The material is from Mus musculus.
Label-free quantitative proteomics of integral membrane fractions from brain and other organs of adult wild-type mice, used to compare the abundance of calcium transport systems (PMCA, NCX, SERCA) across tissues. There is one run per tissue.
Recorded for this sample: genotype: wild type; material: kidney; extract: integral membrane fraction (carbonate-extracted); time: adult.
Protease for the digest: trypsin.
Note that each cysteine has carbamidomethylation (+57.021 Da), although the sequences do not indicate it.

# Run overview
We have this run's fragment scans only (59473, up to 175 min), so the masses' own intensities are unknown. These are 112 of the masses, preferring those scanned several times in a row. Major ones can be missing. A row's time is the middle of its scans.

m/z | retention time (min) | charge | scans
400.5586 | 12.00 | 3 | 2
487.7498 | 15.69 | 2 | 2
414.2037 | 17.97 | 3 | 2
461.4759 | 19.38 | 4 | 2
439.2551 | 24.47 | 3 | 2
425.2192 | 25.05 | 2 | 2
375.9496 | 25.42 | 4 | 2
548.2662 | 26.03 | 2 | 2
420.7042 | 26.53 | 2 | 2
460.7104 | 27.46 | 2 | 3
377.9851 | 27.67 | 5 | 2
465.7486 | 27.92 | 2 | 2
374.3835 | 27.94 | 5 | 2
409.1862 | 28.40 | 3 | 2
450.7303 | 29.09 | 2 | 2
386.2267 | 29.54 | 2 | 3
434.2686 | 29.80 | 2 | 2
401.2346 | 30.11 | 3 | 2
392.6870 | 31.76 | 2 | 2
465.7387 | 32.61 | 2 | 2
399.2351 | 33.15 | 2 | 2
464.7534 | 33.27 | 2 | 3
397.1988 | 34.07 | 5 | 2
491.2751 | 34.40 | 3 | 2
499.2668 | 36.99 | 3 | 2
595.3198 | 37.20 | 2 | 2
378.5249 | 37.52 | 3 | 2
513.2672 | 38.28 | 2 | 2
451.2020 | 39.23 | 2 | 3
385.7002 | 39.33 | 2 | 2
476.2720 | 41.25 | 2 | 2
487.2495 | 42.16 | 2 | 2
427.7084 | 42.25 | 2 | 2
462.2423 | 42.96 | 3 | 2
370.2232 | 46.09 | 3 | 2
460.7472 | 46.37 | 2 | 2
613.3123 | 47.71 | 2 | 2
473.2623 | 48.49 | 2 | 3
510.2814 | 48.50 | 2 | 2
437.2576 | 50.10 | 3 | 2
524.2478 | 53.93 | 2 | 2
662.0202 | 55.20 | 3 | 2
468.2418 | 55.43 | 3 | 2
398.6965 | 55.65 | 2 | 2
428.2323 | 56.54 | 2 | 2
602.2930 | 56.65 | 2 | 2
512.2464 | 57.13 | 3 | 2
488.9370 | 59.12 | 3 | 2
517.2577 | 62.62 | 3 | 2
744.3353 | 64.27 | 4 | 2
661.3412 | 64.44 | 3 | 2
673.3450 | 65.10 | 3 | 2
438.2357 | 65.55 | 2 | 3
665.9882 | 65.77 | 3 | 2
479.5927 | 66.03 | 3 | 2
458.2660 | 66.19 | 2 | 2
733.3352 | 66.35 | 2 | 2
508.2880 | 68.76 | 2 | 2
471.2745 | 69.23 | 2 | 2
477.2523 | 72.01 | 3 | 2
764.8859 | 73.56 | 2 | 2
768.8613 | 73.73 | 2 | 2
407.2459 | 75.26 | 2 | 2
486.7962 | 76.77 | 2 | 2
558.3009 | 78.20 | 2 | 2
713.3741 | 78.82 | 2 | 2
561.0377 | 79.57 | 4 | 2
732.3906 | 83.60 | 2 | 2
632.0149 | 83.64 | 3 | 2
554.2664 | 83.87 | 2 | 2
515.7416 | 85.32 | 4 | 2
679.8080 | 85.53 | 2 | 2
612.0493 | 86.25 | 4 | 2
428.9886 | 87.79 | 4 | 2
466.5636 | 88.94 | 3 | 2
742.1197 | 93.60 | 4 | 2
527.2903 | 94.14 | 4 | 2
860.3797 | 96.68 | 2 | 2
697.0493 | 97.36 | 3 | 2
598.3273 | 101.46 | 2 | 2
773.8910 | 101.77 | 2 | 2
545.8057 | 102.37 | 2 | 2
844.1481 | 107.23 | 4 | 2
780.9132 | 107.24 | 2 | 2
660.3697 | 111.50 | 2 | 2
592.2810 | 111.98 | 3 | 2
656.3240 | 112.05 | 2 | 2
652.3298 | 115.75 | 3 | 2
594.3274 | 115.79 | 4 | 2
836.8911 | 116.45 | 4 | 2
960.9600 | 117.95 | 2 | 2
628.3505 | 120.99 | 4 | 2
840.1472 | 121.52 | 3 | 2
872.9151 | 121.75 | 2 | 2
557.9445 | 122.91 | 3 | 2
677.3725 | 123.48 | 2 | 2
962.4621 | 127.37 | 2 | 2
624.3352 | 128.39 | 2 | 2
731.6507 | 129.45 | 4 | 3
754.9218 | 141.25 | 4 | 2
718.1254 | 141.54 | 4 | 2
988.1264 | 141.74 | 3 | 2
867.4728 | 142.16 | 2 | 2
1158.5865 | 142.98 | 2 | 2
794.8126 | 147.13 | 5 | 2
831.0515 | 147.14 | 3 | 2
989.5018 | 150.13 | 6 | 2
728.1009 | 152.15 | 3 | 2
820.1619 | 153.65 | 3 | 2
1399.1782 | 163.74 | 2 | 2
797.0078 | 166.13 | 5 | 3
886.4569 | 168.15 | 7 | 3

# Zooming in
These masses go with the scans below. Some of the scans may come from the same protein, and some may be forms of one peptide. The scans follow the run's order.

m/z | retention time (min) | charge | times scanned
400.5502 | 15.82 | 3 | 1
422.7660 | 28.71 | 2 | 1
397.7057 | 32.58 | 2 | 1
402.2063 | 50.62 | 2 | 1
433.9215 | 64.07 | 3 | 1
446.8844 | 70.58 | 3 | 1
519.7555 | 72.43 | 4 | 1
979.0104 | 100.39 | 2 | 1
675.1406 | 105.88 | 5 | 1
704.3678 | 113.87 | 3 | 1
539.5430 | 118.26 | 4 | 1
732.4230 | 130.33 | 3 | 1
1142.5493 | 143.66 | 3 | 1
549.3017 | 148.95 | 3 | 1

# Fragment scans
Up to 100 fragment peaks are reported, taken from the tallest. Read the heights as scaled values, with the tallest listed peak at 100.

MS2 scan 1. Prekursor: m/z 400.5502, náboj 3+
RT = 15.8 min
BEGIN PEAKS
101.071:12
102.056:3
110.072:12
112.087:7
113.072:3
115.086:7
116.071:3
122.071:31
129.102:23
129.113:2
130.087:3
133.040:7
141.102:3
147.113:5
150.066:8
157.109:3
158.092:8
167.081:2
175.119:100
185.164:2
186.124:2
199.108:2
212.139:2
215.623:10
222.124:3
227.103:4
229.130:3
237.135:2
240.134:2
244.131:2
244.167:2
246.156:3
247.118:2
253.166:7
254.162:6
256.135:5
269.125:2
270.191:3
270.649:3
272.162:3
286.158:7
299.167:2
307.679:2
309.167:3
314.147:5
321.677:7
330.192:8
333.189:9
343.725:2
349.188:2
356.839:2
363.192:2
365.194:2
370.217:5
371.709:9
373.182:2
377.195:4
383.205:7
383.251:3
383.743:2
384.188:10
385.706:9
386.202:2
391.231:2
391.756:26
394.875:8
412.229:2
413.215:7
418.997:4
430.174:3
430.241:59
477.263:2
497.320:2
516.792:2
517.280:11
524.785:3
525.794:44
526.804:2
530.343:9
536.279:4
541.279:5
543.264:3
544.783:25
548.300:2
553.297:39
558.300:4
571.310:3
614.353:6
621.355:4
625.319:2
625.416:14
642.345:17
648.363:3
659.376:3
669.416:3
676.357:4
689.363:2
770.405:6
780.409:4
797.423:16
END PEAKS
Sequences that fit:
1. KE[Methyl]EGALQPASR | 0.45
2. KEE[Methyl]GALQPASR | 0.40
3. other | 0.15
Localization is not certain.
Protein: Mitogen-activated protein kinase kinase kinase 21 (Map3k21, Q8VDG6)
Matched peaks, taking the likeliest candidate:
175.119: y1
430.241: y4
642.345: b6
101.071: Q immonium
384.188: int. QPAS
215.623: y4^2
385.706: b7^2
333.189: y3
158.092: y1-NH3
394.875: prec-NH3^3
112.087: R-NH3 immonium
321.677: b6^2
413.215: y4-NH3
614.353: a6
770.405: b7
541.279: y5-NH3
536.279: y10^2
377.195: b7-NH3^2
558.300: y5
102.056: E immonium
157.109: y1-H2O
272.162: b2
270.649: y5-H2O^2
625.319: b6-NH3
412.229: y4-H2O
129.113: R immonium
244.167: a2

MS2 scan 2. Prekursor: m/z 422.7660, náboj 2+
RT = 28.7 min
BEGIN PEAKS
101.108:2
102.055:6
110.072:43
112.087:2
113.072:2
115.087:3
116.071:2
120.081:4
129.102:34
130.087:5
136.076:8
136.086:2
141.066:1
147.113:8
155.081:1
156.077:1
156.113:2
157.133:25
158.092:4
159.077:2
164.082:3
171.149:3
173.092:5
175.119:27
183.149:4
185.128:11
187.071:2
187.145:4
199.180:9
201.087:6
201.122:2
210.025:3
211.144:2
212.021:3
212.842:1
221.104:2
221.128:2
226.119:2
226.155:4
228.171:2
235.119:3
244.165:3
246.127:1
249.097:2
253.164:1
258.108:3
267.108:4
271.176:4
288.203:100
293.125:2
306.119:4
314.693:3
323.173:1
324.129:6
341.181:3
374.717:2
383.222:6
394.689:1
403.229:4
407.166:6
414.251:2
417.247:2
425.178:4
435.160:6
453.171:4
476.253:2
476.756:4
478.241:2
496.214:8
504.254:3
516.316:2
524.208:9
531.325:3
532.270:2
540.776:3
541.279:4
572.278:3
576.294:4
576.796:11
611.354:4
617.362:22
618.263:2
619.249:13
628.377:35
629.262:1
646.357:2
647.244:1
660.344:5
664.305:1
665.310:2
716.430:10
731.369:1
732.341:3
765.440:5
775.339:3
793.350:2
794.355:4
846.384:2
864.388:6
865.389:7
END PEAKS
Sequences that fit:
1. KVTVIER | 0.80
2. KVTVEIR | 0.10
The peaks leave doubt about the order of one residue pair.
Protein: Squalene monooxygenase (Sqle, P52019), if the peptide is right
Matched peaks, taking the likeliest candidate:
175.119: y1
617.362: y5
716.430: y6
102.055: E immonium
158.092: y1-NH3
112.087: R-NH3 immonium
414.251: prec-NH3^2
417.247: y3
516.316: y4
228.171: b2
211.144: b2-NH3
101.108: a1
Apparently also in the isolation window: IAEGEHPKDIR (3+, m/z 422.23): b2 185.128, y2 288.203, y3 403.229, y4 531.325, y5 628.377, y6 765.440

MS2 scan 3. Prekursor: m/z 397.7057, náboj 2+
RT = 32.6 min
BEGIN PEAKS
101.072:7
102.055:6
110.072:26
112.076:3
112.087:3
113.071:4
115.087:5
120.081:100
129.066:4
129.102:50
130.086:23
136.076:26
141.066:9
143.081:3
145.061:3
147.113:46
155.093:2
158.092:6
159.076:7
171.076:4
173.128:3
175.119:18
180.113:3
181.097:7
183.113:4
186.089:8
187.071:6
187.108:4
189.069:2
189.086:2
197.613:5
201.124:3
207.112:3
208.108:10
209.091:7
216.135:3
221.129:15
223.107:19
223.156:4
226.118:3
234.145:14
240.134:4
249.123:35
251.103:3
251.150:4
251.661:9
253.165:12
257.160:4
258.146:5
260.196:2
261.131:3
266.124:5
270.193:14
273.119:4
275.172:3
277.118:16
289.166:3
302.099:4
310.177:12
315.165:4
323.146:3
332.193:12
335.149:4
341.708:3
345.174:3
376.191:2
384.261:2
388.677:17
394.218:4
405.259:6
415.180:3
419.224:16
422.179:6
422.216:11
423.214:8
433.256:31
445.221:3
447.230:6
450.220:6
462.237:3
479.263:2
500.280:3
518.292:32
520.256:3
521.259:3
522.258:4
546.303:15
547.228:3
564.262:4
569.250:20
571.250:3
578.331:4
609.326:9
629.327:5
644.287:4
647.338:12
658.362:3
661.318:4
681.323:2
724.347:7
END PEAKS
Sequences that fit:
1. FEVSGQK | 0.99
Protein: 1-acyl-sn-glycerol-3-phosphate acyltransferase beta (Agpat2, Q8K3K7)
Matched peaks:
120.081: F immonium
129.102: y1-H2O
147.113: y1
249.123: a2
518.292: y5
130.086: y1-NH3
277.118: b2
419.224: y4
647.338: y6
332.193: y3
101.072: Q immonium
102.055: E immonium
258.146: y2-NH3
629.327: y6-H2O
273.119: int. SGQ
315.165: y3-NH3
257.160: y2-H2O
500.280: y5-H2O
275.172: y2
Apparently also in the isolation window: LRYPPNSESK (3+, m/z 397.54): y2 234.145, b2 270.193, b3 433.256, y4 450.220, y5 564.262, y6 661.318

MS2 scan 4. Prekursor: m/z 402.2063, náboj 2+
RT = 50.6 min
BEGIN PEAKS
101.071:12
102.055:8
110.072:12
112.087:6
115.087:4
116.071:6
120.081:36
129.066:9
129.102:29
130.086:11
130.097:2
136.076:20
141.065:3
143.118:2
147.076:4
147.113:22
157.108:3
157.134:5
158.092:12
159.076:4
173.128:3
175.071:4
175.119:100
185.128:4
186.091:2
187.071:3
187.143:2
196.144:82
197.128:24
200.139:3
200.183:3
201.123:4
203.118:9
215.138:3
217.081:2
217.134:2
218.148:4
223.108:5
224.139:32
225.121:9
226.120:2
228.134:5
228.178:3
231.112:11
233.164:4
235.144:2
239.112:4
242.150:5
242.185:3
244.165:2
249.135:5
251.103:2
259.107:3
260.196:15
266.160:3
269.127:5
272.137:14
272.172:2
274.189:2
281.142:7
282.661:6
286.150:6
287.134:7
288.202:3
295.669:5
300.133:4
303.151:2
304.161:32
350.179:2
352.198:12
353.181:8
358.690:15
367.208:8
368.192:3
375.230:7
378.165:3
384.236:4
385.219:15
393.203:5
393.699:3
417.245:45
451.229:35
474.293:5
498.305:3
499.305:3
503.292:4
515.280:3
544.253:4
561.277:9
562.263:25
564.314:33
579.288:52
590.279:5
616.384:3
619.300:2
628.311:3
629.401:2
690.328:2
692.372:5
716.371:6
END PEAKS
Sequences that fit: no peptide assigned

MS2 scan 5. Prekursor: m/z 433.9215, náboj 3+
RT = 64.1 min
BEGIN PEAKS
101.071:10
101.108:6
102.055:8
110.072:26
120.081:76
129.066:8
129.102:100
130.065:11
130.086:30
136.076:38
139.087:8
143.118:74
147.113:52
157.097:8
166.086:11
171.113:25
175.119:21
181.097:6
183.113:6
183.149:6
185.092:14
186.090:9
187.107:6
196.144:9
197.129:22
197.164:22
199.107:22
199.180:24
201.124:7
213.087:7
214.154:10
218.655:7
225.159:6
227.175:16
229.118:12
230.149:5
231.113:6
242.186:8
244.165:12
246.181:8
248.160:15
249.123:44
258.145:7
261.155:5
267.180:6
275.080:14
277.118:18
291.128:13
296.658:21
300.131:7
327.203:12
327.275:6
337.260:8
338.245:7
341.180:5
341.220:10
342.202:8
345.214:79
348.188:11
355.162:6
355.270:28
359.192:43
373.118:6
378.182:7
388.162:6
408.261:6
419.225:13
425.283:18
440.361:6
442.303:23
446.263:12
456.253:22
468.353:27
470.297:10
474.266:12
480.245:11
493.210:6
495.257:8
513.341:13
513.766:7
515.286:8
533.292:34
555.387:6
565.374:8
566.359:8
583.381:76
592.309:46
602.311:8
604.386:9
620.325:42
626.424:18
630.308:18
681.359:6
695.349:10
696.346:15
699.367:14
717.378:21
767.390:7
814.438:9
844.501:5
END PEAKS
Sequences that fit:
1. KLLLDPSSTPTK | 0.99
Protein: Ragulator complex protein LAMTOR1 (Lamtor1, Q9CQ22)
Matched peaks:
129.102: y1-H2O
345.214: y3
583.381: b5
147.113: y1
359.192: y7^2
620.325: y6
533.292: y5
130.086: y1-NH3
355.270: b3
468.353: b4
717.378: y7
248.160: y2
699.367: y7-H2O
446.263: y4
327.203: y3-H2O
337.260: b3-H2O
242.186: b2
602.311: y6-H2O
566.359: b5-NH3
565.374: b5-H2O
342.202: int. LLD
515.286: y5-H2O
258.145: y5-H2O^2
338.245: b3-NH3
225.159: b2-NH3
555.387: a5
440.361: a4
327.275: a3
101.108: a1
230.149: y2-H2O

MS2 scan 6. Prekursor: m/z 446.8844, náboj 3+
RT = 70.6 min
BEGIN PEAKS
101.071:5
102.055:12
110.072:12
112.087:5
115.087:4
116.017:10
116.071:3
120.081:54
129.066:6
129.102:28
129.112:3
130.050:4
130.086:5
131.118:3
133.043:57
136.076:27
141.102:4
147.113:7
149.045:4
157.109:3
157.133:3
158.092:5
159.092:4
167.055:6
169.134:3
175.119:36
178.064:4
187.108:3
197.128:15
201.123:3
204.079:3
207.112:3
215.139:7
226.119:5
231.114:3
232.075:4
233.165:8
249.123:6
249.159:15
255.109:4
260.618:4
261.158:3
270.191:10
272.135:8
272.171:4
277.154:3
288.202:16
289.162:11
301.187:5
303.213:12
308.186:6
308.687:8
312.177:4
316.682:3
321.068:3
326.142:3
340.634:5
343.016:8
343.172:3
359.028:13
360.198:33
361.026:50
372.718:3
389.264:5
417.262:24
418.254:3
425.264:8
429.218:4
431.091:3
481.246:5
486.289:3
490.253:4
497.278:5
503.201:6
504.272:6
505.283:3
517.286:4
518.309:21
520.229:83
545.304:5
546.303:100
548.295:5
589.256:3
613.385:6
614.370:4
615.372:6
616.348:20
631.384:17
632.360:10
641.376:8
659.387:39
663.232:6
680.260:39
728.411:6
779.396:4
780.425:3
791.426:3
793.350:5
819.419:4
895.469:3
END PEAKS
Sequences that fit:
1. RLFELCCANR | 0.99
Protein: AarF domain-containing protein kinase 1 (Adck1, Q9D0L4)
Matched peaks:
546.303: b4
520.229: y4
133.043: C(cam) immonium
120.081: F immonium
680.260: y5
659.387: b5
175.119: y1
360.198: y3
417.262: b3
518.309: a4
102.055: E immonium
289.162: y2
270.191: b2
233.165: int. LF-CO
272.135: y2-NH3
641.376: b5-H2O
663.232: y5-NH3
503.201: y4-NH3
389.264: a3
340.634: y5^2
793.350: y6
158.092: y1-NH3
112.087: R-NH3 immonium
819.419: b6
260.618: y4^2
232.075: int. CA
791.426: a6
321.068: int. CC
129.112: a1
157.109: y1-H2O
343.172: y3-NH3
204.079: int. CA-CO
261.158: int. LF

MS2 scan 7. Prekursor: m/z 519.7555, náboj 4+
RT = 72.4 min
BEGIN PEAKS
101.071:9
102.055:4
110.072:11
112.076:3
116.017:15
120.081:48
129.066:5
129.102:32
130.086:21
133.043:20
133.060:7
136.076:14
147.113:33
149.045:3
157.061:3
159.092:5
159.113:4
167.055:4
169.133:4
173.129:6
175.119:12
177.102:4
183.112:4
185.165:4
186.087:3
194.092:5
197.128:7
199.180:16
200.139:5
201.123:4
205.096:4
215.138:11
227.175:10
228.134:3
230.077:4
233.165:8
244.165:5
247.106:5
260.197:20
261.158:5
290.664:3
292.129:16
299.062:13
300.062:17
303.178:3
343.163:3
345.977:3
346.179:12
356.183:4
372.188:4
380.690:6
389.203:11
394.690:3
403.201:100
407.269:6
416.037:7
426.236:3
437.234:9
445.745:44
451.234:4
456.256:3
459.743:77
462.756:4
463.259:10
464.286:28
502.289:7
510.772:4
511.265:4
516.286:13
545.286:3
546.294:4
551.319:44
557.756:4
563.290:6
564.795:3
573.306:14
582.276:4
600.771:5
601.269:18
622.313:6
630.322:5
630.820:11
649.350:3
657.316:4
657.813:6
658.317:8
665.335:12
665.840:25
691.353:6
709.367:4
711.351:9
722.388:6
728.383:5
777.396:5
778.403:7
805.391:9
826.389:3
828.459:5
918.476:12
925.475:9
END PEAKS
Sequences that fit: unassigned

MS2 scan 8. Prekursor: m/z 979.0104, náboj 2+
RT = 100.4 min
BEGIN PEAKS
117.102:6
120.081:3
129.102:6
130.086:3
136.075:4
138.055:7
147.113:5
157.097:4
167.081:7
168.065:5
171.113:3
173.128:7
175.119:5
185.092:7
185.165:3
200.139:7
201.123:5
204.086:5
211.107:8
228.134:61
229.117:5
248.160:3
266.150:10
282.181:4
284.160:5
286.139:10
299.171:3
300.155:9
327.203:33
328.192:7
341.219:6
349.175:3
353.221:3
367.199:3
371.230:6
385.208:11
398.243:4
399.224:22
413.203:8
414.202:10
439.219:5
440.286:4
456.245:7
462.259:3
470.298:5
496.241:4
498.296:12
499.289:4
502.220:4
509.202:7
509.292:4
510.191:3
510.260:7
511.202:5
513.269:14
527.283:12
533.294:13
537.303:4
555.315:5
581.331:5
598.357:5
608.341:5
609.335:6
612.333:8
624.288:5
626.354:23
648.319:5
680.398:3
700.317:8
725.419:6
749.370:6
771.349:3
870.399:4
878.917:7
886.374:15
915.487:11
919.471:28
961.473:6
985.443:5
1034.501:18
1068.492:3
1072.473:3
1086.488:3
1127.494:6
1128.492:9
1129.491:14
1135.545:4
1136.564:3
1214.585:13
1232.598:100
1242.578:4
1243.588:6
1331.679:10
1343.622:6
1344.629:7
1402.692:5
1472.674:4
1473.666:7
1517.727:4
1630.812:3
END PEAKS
Sequences that fit:
1. VQVLDAVPTN[Deamidated]GLTDADVTK | 0.99
Protein: 1-acyl-sn-glycerol-3-phosphate acyltransferase beta (Agpat2, Q8K3K7)
Matched peaks:
1232.598: y12
228.134: b2
327.203: b3
919.471: y9
626.354: b6
399.224: int. VLDA
1034.501: y10
1214.585: y12-H2O
533.294: y5
286.139: int. DAV
1331.679: y13
300.155: int. LDA
211.107: b2-NH3
413.203: int. VPTN[Deamidated]
173.128: int. VT-CO
456.245: int. QVLD
200.139: a2
341.219: int. QVL
725.419: b7
129.102: y1-H2O
749.370: y7
555.315: b5
598.357: a6
229.117: int. LD
648.319: y6
1402.692: y14
201.123: int. VT
147.113: y1
608.341: b6-H2O
1517.727: y15
537.303: b5-H2O
1135.545: y11
440.286: b4
462.259: y4
248.160: y2
130.086: y1-NH3
171.113: int. AV
1630.812: y16

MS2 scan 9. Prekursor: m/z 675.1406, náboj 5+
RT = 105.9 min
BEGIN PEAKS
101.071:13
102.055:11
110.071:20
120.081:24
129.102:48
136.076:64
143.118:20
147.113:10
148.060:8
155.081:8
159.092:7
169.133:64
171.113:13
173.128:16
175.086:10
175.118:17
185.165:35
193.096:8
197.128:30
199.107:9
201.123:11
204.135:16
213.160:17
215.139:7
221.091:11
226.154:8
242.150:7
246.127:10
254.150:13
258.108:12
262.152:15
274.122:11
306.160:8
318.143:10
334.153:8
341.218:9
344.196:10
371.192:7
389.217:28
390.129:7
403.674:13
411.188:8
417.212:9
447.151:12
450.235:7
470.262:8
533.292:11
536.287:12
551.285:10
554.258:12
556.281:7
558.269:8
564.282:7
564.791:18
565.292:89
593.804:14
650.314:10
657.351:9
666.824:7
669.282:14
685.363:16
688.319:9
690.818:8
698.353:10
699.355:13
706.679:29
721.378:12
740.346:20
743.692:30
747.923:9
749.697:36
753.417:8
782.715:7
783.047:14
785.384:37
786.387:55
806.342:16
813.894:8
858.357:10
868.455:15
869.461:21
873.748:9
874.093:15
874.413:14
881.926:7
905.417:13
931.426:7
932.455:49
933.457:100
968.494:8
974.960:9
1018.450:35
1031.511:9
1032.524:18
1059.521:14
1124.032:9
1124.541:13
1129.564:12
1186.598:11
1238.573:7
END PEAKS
Sequences that fit:
1. VLQELGLGDTVEGLNAHHIHGYIVHDYESR | 0.99
Protein: Squalene monooxygenase (Sqle, P52019)
Matched peaks:
136.076: Y immonium
749.697: y19^3
185.165: a2
706.679: y18^3
110.071: H immonium
175.118: y1
213.160: b2
806.342: y6
262.152: y2
669.282: y5
783.047: y20^3 M+1
1059.521: y18^2
1124.541: y19^2 M+1
101.071: Q immonium
905.417: y7
403.674: y6^2
554.258: y4
102.055: E immonium
341.218: b3
688.319: y11^2
1124.032: y19^2
873.748: y23^3
470.262: b4
782.715: y20^3
371.192: int. LQE
881.926: y14^2
1238.573: y10

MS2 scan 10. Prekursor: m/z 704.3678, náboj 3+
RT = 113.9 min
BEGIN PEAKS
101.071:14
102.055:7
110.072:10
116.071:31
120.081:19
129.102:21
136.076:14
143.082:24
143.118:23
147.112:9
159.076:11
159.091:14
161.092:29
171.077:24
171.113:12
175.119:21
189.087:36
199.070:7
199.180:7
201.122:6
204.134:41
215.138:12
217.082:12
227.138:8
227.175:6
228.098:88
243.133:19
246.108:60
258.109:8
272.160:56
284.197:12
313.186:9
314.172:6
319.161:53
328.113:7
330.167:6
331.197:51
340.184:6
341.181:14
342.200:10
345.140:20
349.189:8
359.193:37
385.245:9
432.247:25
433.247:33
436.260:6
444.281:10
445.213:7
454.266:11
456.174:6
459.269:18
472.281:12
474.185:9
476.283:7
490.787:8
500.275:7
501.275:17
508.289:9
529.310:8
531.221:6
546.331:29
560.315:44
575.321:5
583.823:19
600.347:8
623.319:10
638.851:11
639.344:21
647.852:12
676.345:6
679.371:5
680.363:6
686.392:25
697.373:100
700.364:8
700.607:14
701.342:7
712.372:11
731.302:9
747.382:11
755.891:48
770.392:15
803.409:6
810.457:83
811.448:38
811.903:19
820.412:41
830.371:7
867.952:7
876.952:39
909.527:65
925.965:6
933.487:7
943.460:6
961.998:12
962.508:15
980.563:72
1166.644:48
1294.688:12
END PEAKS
Sequences that fit:
1. STGLLESEQWAVIHTVGQR | 0.99
Protein: Transmembrane protein 116 (Tmem116, A0A0G2JGD3)
Matched peaks:
697.373: y6
228.098: b3-H2O
810.457: y7
980.563: y9
909.527: y8
246.108: b3
272.160: int. TGL
331.197: a4
755.891: y13^2
1166.644: y10
560.315: y5
820.412: y14^2
876.952: y15^2
359.193: b4
189.087: b2
161.092: a2
171.077: b2-H2O
143.118: int. GL-CO
175.119: y1
639.344: y11-NH3^2
345.140: int. SEQ
243.133: int. LE
811.903: y14-NH3^2
583.823: y10^2
459.269: y4
962.508: y17^2 M+1
159.091: W immonium
341.181: b4-H2O
101.071: Q immonium
1294.688: y11
472.281: b5
217.082: int. ES
961.998: y17^2
215.138: int. LE-CO
171.113: int. GL
647.852: y11^2
284.197: int. GLL
747.382: y13-NH3^2
712.372: y12^2
159.076: int. TG
454.266: b5-H2O
638.851: y11-H2O^2
110.072: H immonium
444.281: a5
385.245: int. TGLL
474.185: int. ESEQ
349.189: y6^2
490.787: y9^2
258.109: int. EQ
933.487: y16^2
102.055: E immonium
199.180: int. LL-CO
199.070: int. ES-H2O
227.175: int. LL
340.184: y6-H2O^2
330.167: int. LES
201.122: int. TV
531.221: int. SEQW
679.371: y6-H2O

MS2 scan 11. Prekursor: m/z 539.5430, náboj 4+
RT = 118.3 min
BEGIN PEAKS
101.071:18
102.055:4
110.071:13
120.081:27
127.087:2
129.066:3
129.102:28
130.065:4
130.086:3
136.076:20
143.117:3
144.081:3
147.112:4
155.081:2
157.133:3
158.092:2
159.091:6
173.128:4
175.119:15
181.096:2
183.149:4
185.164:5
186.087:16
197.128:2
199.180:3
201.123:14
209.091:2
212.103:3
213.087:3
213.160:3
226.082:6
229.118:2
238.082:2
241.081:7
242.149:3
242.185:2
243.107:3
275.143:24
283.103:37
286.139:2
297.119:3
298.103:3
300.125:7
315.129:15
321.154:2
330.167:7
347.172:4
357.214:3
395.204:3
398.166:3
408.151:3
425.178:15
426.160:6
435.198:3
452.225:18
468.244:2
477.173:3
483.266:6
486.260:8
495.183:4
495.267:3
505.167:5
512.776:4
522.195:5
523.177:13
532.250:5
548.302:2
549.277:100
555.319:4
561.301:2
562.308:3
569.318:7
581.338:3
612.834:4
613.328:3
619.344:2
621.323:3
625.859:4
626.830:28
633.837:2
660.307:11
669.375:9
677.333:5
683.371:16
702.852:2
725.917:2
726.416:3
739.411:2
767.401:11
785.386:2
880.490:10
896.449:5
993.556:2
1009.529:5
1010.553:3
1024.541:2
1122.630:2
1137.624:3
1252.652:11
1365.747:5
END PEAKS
Sequences that fit:
1. DLKEPDRIVGELLQPGGYR | 0.98
Protein: Squalene monooxygenase (Sqle, P52019)
Matched peaks:
549.277: y5
626.830: b11^2
275.143: y5^2
136.076: Y immonium
452.225: y4
101.071: Q immonium
683.371: b12^2
175.119: y1
201.123: a2
1252.652: b11
660.307: y6-NH3
486.260: b4
1365.747: b12
185.164: int. IV-CO
532.250: y5-NH3
677.333: y6
102.055: E immonium
562.308: b10^2
242.149: int. LQ
357.214: b3
395.204: y3
435.198: y4-NH3
581.338: int. PDRIV
213.087: int. PD
213.160: int. IV
212.103: int. PGG
242.185: int. LK
158.092: y1-NH3
155.081: int. PG
286.139: int. VGE
127.087: int. PG-CO
468.244: b4-H2O
229.118: b2
321.154: y2-NH3

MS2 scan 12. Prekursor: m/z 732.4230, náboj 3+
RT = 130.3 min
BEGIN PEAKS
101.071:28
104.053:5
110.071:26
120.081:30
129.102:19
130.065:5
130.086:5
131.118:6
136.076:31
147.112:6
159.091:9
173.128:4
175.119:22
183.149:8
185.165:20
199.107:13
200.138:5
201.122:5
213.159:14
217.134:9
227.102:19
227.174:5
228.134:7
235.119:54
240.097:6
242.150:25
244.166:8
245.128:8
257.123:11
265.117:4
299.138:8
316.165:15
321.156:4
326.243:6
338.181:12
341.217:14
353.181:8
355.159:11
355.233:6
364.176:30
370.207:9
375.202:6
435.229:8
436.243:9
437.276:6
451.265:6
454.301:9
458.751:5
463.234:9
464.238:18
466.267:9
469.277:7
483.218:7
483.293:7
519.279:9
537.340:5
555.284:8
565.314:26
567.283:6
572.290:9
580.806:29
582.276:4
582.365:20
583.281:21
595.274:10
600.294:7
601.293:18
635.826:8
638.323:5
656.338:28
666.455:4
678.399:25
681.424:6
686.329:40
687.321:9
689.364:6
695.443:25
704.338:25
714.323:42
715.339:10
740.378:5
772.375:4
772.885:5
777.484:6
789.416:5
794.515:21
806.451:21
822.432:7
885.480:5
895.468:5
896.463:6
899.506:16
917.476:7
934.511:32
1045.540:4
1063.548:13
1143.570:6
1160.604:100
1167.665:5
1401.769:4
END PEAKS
Sequences that fit:
1. VLQQLLVLQPEQQLNIYR | 0.99
Protein: Phosphatidate cytidylyltransferase 1 (Cds1, P98191)
Matched peaks:
1160.604: y9
934.511: y7
136.076: Y immonium
580.806: y9^2
101.071: Q immonium
565.314: y4
695.443: b6
678.399: y5
175.119: y1
806.451: y6
794.515: b7
582.365: b5
185.165: a2
341.217: b3
213.159: b2
1063.548: y8
338.181: y2
355.159: int. QPE
454.301: int. QLLV
572.290: y9-NH3^2
370.207: int. LQQ
635.826: y10-H2O^2
483.293: int. LQQL
917.476: y7-NH3
469.277: b4
483.218: int. QPEQ
451.265: y3
1143.570: y9-NH3
355.233: int. QLL
326.243: int. LLV
777.484: b7-NH3
789.416: y6-NH3
1401.769: y11
321.156: y2-NH3
1045.540: y8-H2O

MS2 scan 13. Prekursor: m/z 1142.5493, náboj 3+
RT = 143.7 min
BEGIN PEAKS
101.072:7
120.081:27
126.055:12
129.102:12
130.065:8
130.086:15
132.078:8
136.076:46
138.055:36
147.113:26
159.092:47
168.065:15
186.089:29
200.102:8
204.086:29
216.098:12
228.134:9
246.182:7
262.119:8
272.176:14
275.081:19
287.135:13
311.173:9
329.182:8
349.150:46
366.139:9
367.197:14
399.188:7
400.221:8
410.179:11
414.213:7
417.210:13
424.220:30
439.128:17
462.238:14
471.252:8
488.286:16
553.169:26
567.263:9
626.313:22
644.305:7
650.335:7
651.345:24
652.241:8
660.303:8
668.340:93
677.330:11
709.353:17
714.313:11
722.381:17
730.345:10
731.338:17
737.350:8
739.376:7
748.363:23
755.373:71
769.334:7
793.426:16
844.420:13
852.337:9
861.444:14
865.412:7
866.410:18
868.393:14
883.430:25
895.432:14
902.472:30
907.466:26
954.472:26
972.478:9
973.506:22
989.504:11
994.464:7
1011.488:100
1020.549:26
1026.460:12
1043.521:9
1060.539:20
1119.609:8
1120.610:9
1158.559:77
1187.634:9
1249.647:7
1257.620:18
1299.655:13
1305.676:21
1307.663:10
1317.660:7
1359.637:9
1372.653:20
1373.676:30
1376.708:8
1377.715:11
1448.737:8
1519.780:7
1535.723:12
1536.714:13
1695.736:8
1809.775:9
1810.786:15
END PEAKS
Sequences that fit:
1. ANYLSQALQAGTVWINCYDVFGAQSPFGGYK | 0.99
Protein: Aldehyde dehydrogenase, mitochondrial (Aldh2, P47738)
Matched peaks:
1011.488: y10
668.340: y6
1158.559: y11
755.373: y7
159.092: W immonium
349.150: b3
136.076: Y immonium
424.220: y4
186.089: b2
120.081: F immonium
553.169: int. NCYD
954.472: y9
147.113: y1
883.430: y8
748.363: b7
1060.539: b10
1372.653: y13
275.081: int. NC
1257.620: y12
866.410: y8-NH3
731.338: b7-NH3
439.128: int. CYD
130.086: y1-NH3
1810.786: y16 M+1
861.444: b8
462.238: b4
367.197: y3
287.135: int. SQA
844.420: b8-NH3
1536.714: y14 M+1
1299.655: b13-H2O
216.098: int. SQ
129.102: y1-H2O
1535.723: y14
989.504: b9
677.330: b6
730.345: b7-H2O
311.173: int. LSQ-H2O
1809.775: y16
228.134: int. IN
1043.521: b10-NH3
972.478: b9-NH3
1695.736: y15
200.102: int. QA
400.221: int. LSQA
262.119: int. FGG
660.303: b6-NH3
329.182: int. LSQ
101.072: Q immonium
414.213: int. WIN
994.464: y10-NH3
865.412: y8-H2O

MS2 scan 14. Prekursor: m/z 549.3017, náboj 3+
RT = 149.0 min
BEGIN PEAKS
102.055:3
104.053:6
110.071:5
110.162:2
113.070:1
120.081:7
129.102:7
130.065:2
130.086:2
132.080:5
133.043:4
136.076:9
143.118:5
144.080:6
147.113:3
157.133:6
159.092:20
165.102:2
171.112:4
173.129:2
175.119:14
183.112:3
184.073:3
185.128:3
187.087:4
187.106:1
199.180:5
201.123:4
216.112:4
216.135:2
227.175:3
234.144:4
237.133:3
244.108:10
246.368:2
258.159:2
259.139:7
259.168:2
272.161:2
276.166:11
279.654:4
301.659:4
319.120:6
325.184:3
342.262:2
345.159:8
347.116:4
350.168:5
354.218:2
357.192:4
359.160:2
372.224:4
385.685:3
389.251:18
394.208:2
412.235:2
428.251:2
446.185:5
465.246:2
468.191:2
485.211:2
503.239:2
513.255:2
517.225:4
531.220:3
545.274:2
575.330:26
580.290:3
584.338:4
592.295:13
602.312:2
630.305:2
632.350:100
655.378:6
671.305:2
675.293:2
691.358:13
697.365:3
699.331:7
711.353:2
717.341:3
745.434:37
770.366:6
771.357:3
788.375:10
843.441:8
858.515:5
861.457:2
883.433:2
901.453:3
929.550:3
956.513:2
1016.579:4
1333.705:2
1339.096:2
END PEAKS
Sequences that fit:
1. LACWVSALLGWLTR | 0.99
Protein: AarF domain-containing protein kinase 1 (Adck1, Q9D0L4)
Matched peaks:
632.350: y5
745.434: y6
575.330: y4
159.092: W immonium
389.251: y3
175.119: y1
276.166: y2
788.375: b7
244.108: int. GW
345.159: b3
699.331: b6-H2O
259.139: y2-NH3
157.133: a2
319.120: int. CW-CO
770.366: b7-H2O
199.180: int. LL-CO
858.515: y7
143.118: int. LG-CO
446.185: int. CWV
133.043: C(cam) immonium
517.225: int. ACWV
1016.579: y9
216.112: int. GW-CO
279.654: y4-NH3^2
347.116: int. CW
372.224: y3-NH3
171.112: int. LG
357.192: int. LGW
185.128: b2
227.175: int. LL
929.550: y8
901.453: b8
717.341: b6
630.305: b5
602.312: a5
272.161: int. SAL
258.159: y2-H2O
187.106: int. VS

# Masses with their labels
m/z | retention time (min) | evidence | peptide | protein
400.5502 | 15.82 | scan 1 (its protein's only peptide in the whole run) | KE[Methyl]EGALQPASR (site uncertain) | Map3k21 (rests on one peptide)
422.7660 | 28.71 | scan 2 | KVTVIER (uncertain) | Sqle, if the peptide is right
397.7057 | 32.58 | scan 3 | FEVSGQK | Agpat2
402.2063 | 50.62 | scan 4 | no label | -
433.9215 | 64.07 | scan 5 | KLLLDPSSTPTK | Lamtor1
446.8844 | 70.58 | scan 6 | RLFELCCANR | Adck1
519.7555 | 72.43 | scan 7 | no label | -
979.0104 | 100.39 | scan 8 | VQVLDAVPTN[Deamidated]GLTDADVTK | Agpat2
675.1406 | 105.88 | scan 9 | VLQELGLGDTVEGLNAHHIHGYIVHDYESR | Sqle
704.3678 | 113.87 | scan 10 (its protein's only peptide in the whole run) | STGLLESEQWAVIHTVGQR | Tmem116 (rests on one peptide)
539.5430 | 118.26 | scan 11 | DLKEPDRIVGELLQPGGYR | Sqle
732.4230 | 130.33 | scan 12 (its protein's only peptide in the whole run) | VLQQLLVLQPEQQLNIYR | Cds1 (rests on one peptide)
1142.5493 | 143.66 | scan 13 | ANYLSQALQAGTVWINCYDVFGAQSPFGGYK | Aldh2
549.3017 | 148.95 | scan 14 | LACWVSALLGWLTR | Adck1

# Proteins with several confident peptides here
- Scans 3 and 8: 2 peptides of 1-acyl-sn-glycerol-3-phosphate acyltransferase beta (Agpat2, Q8K3K7). These scans cover residues 78-84 and 225-243 of its 278 residues.
- Scans 6 and 14: 2 peptides of AarF domain-containing protein kinase 1 (Adck1, Q9D0L4). These scans cover residues 81-90 and 507-520 of its 525 residues.
- Scans 9 and 11: 2 peptides of Squalene monooxygenase (Sqle, P52019). These scans cover residues 153-201 of its 572 residues. Scan 2 may belong here too.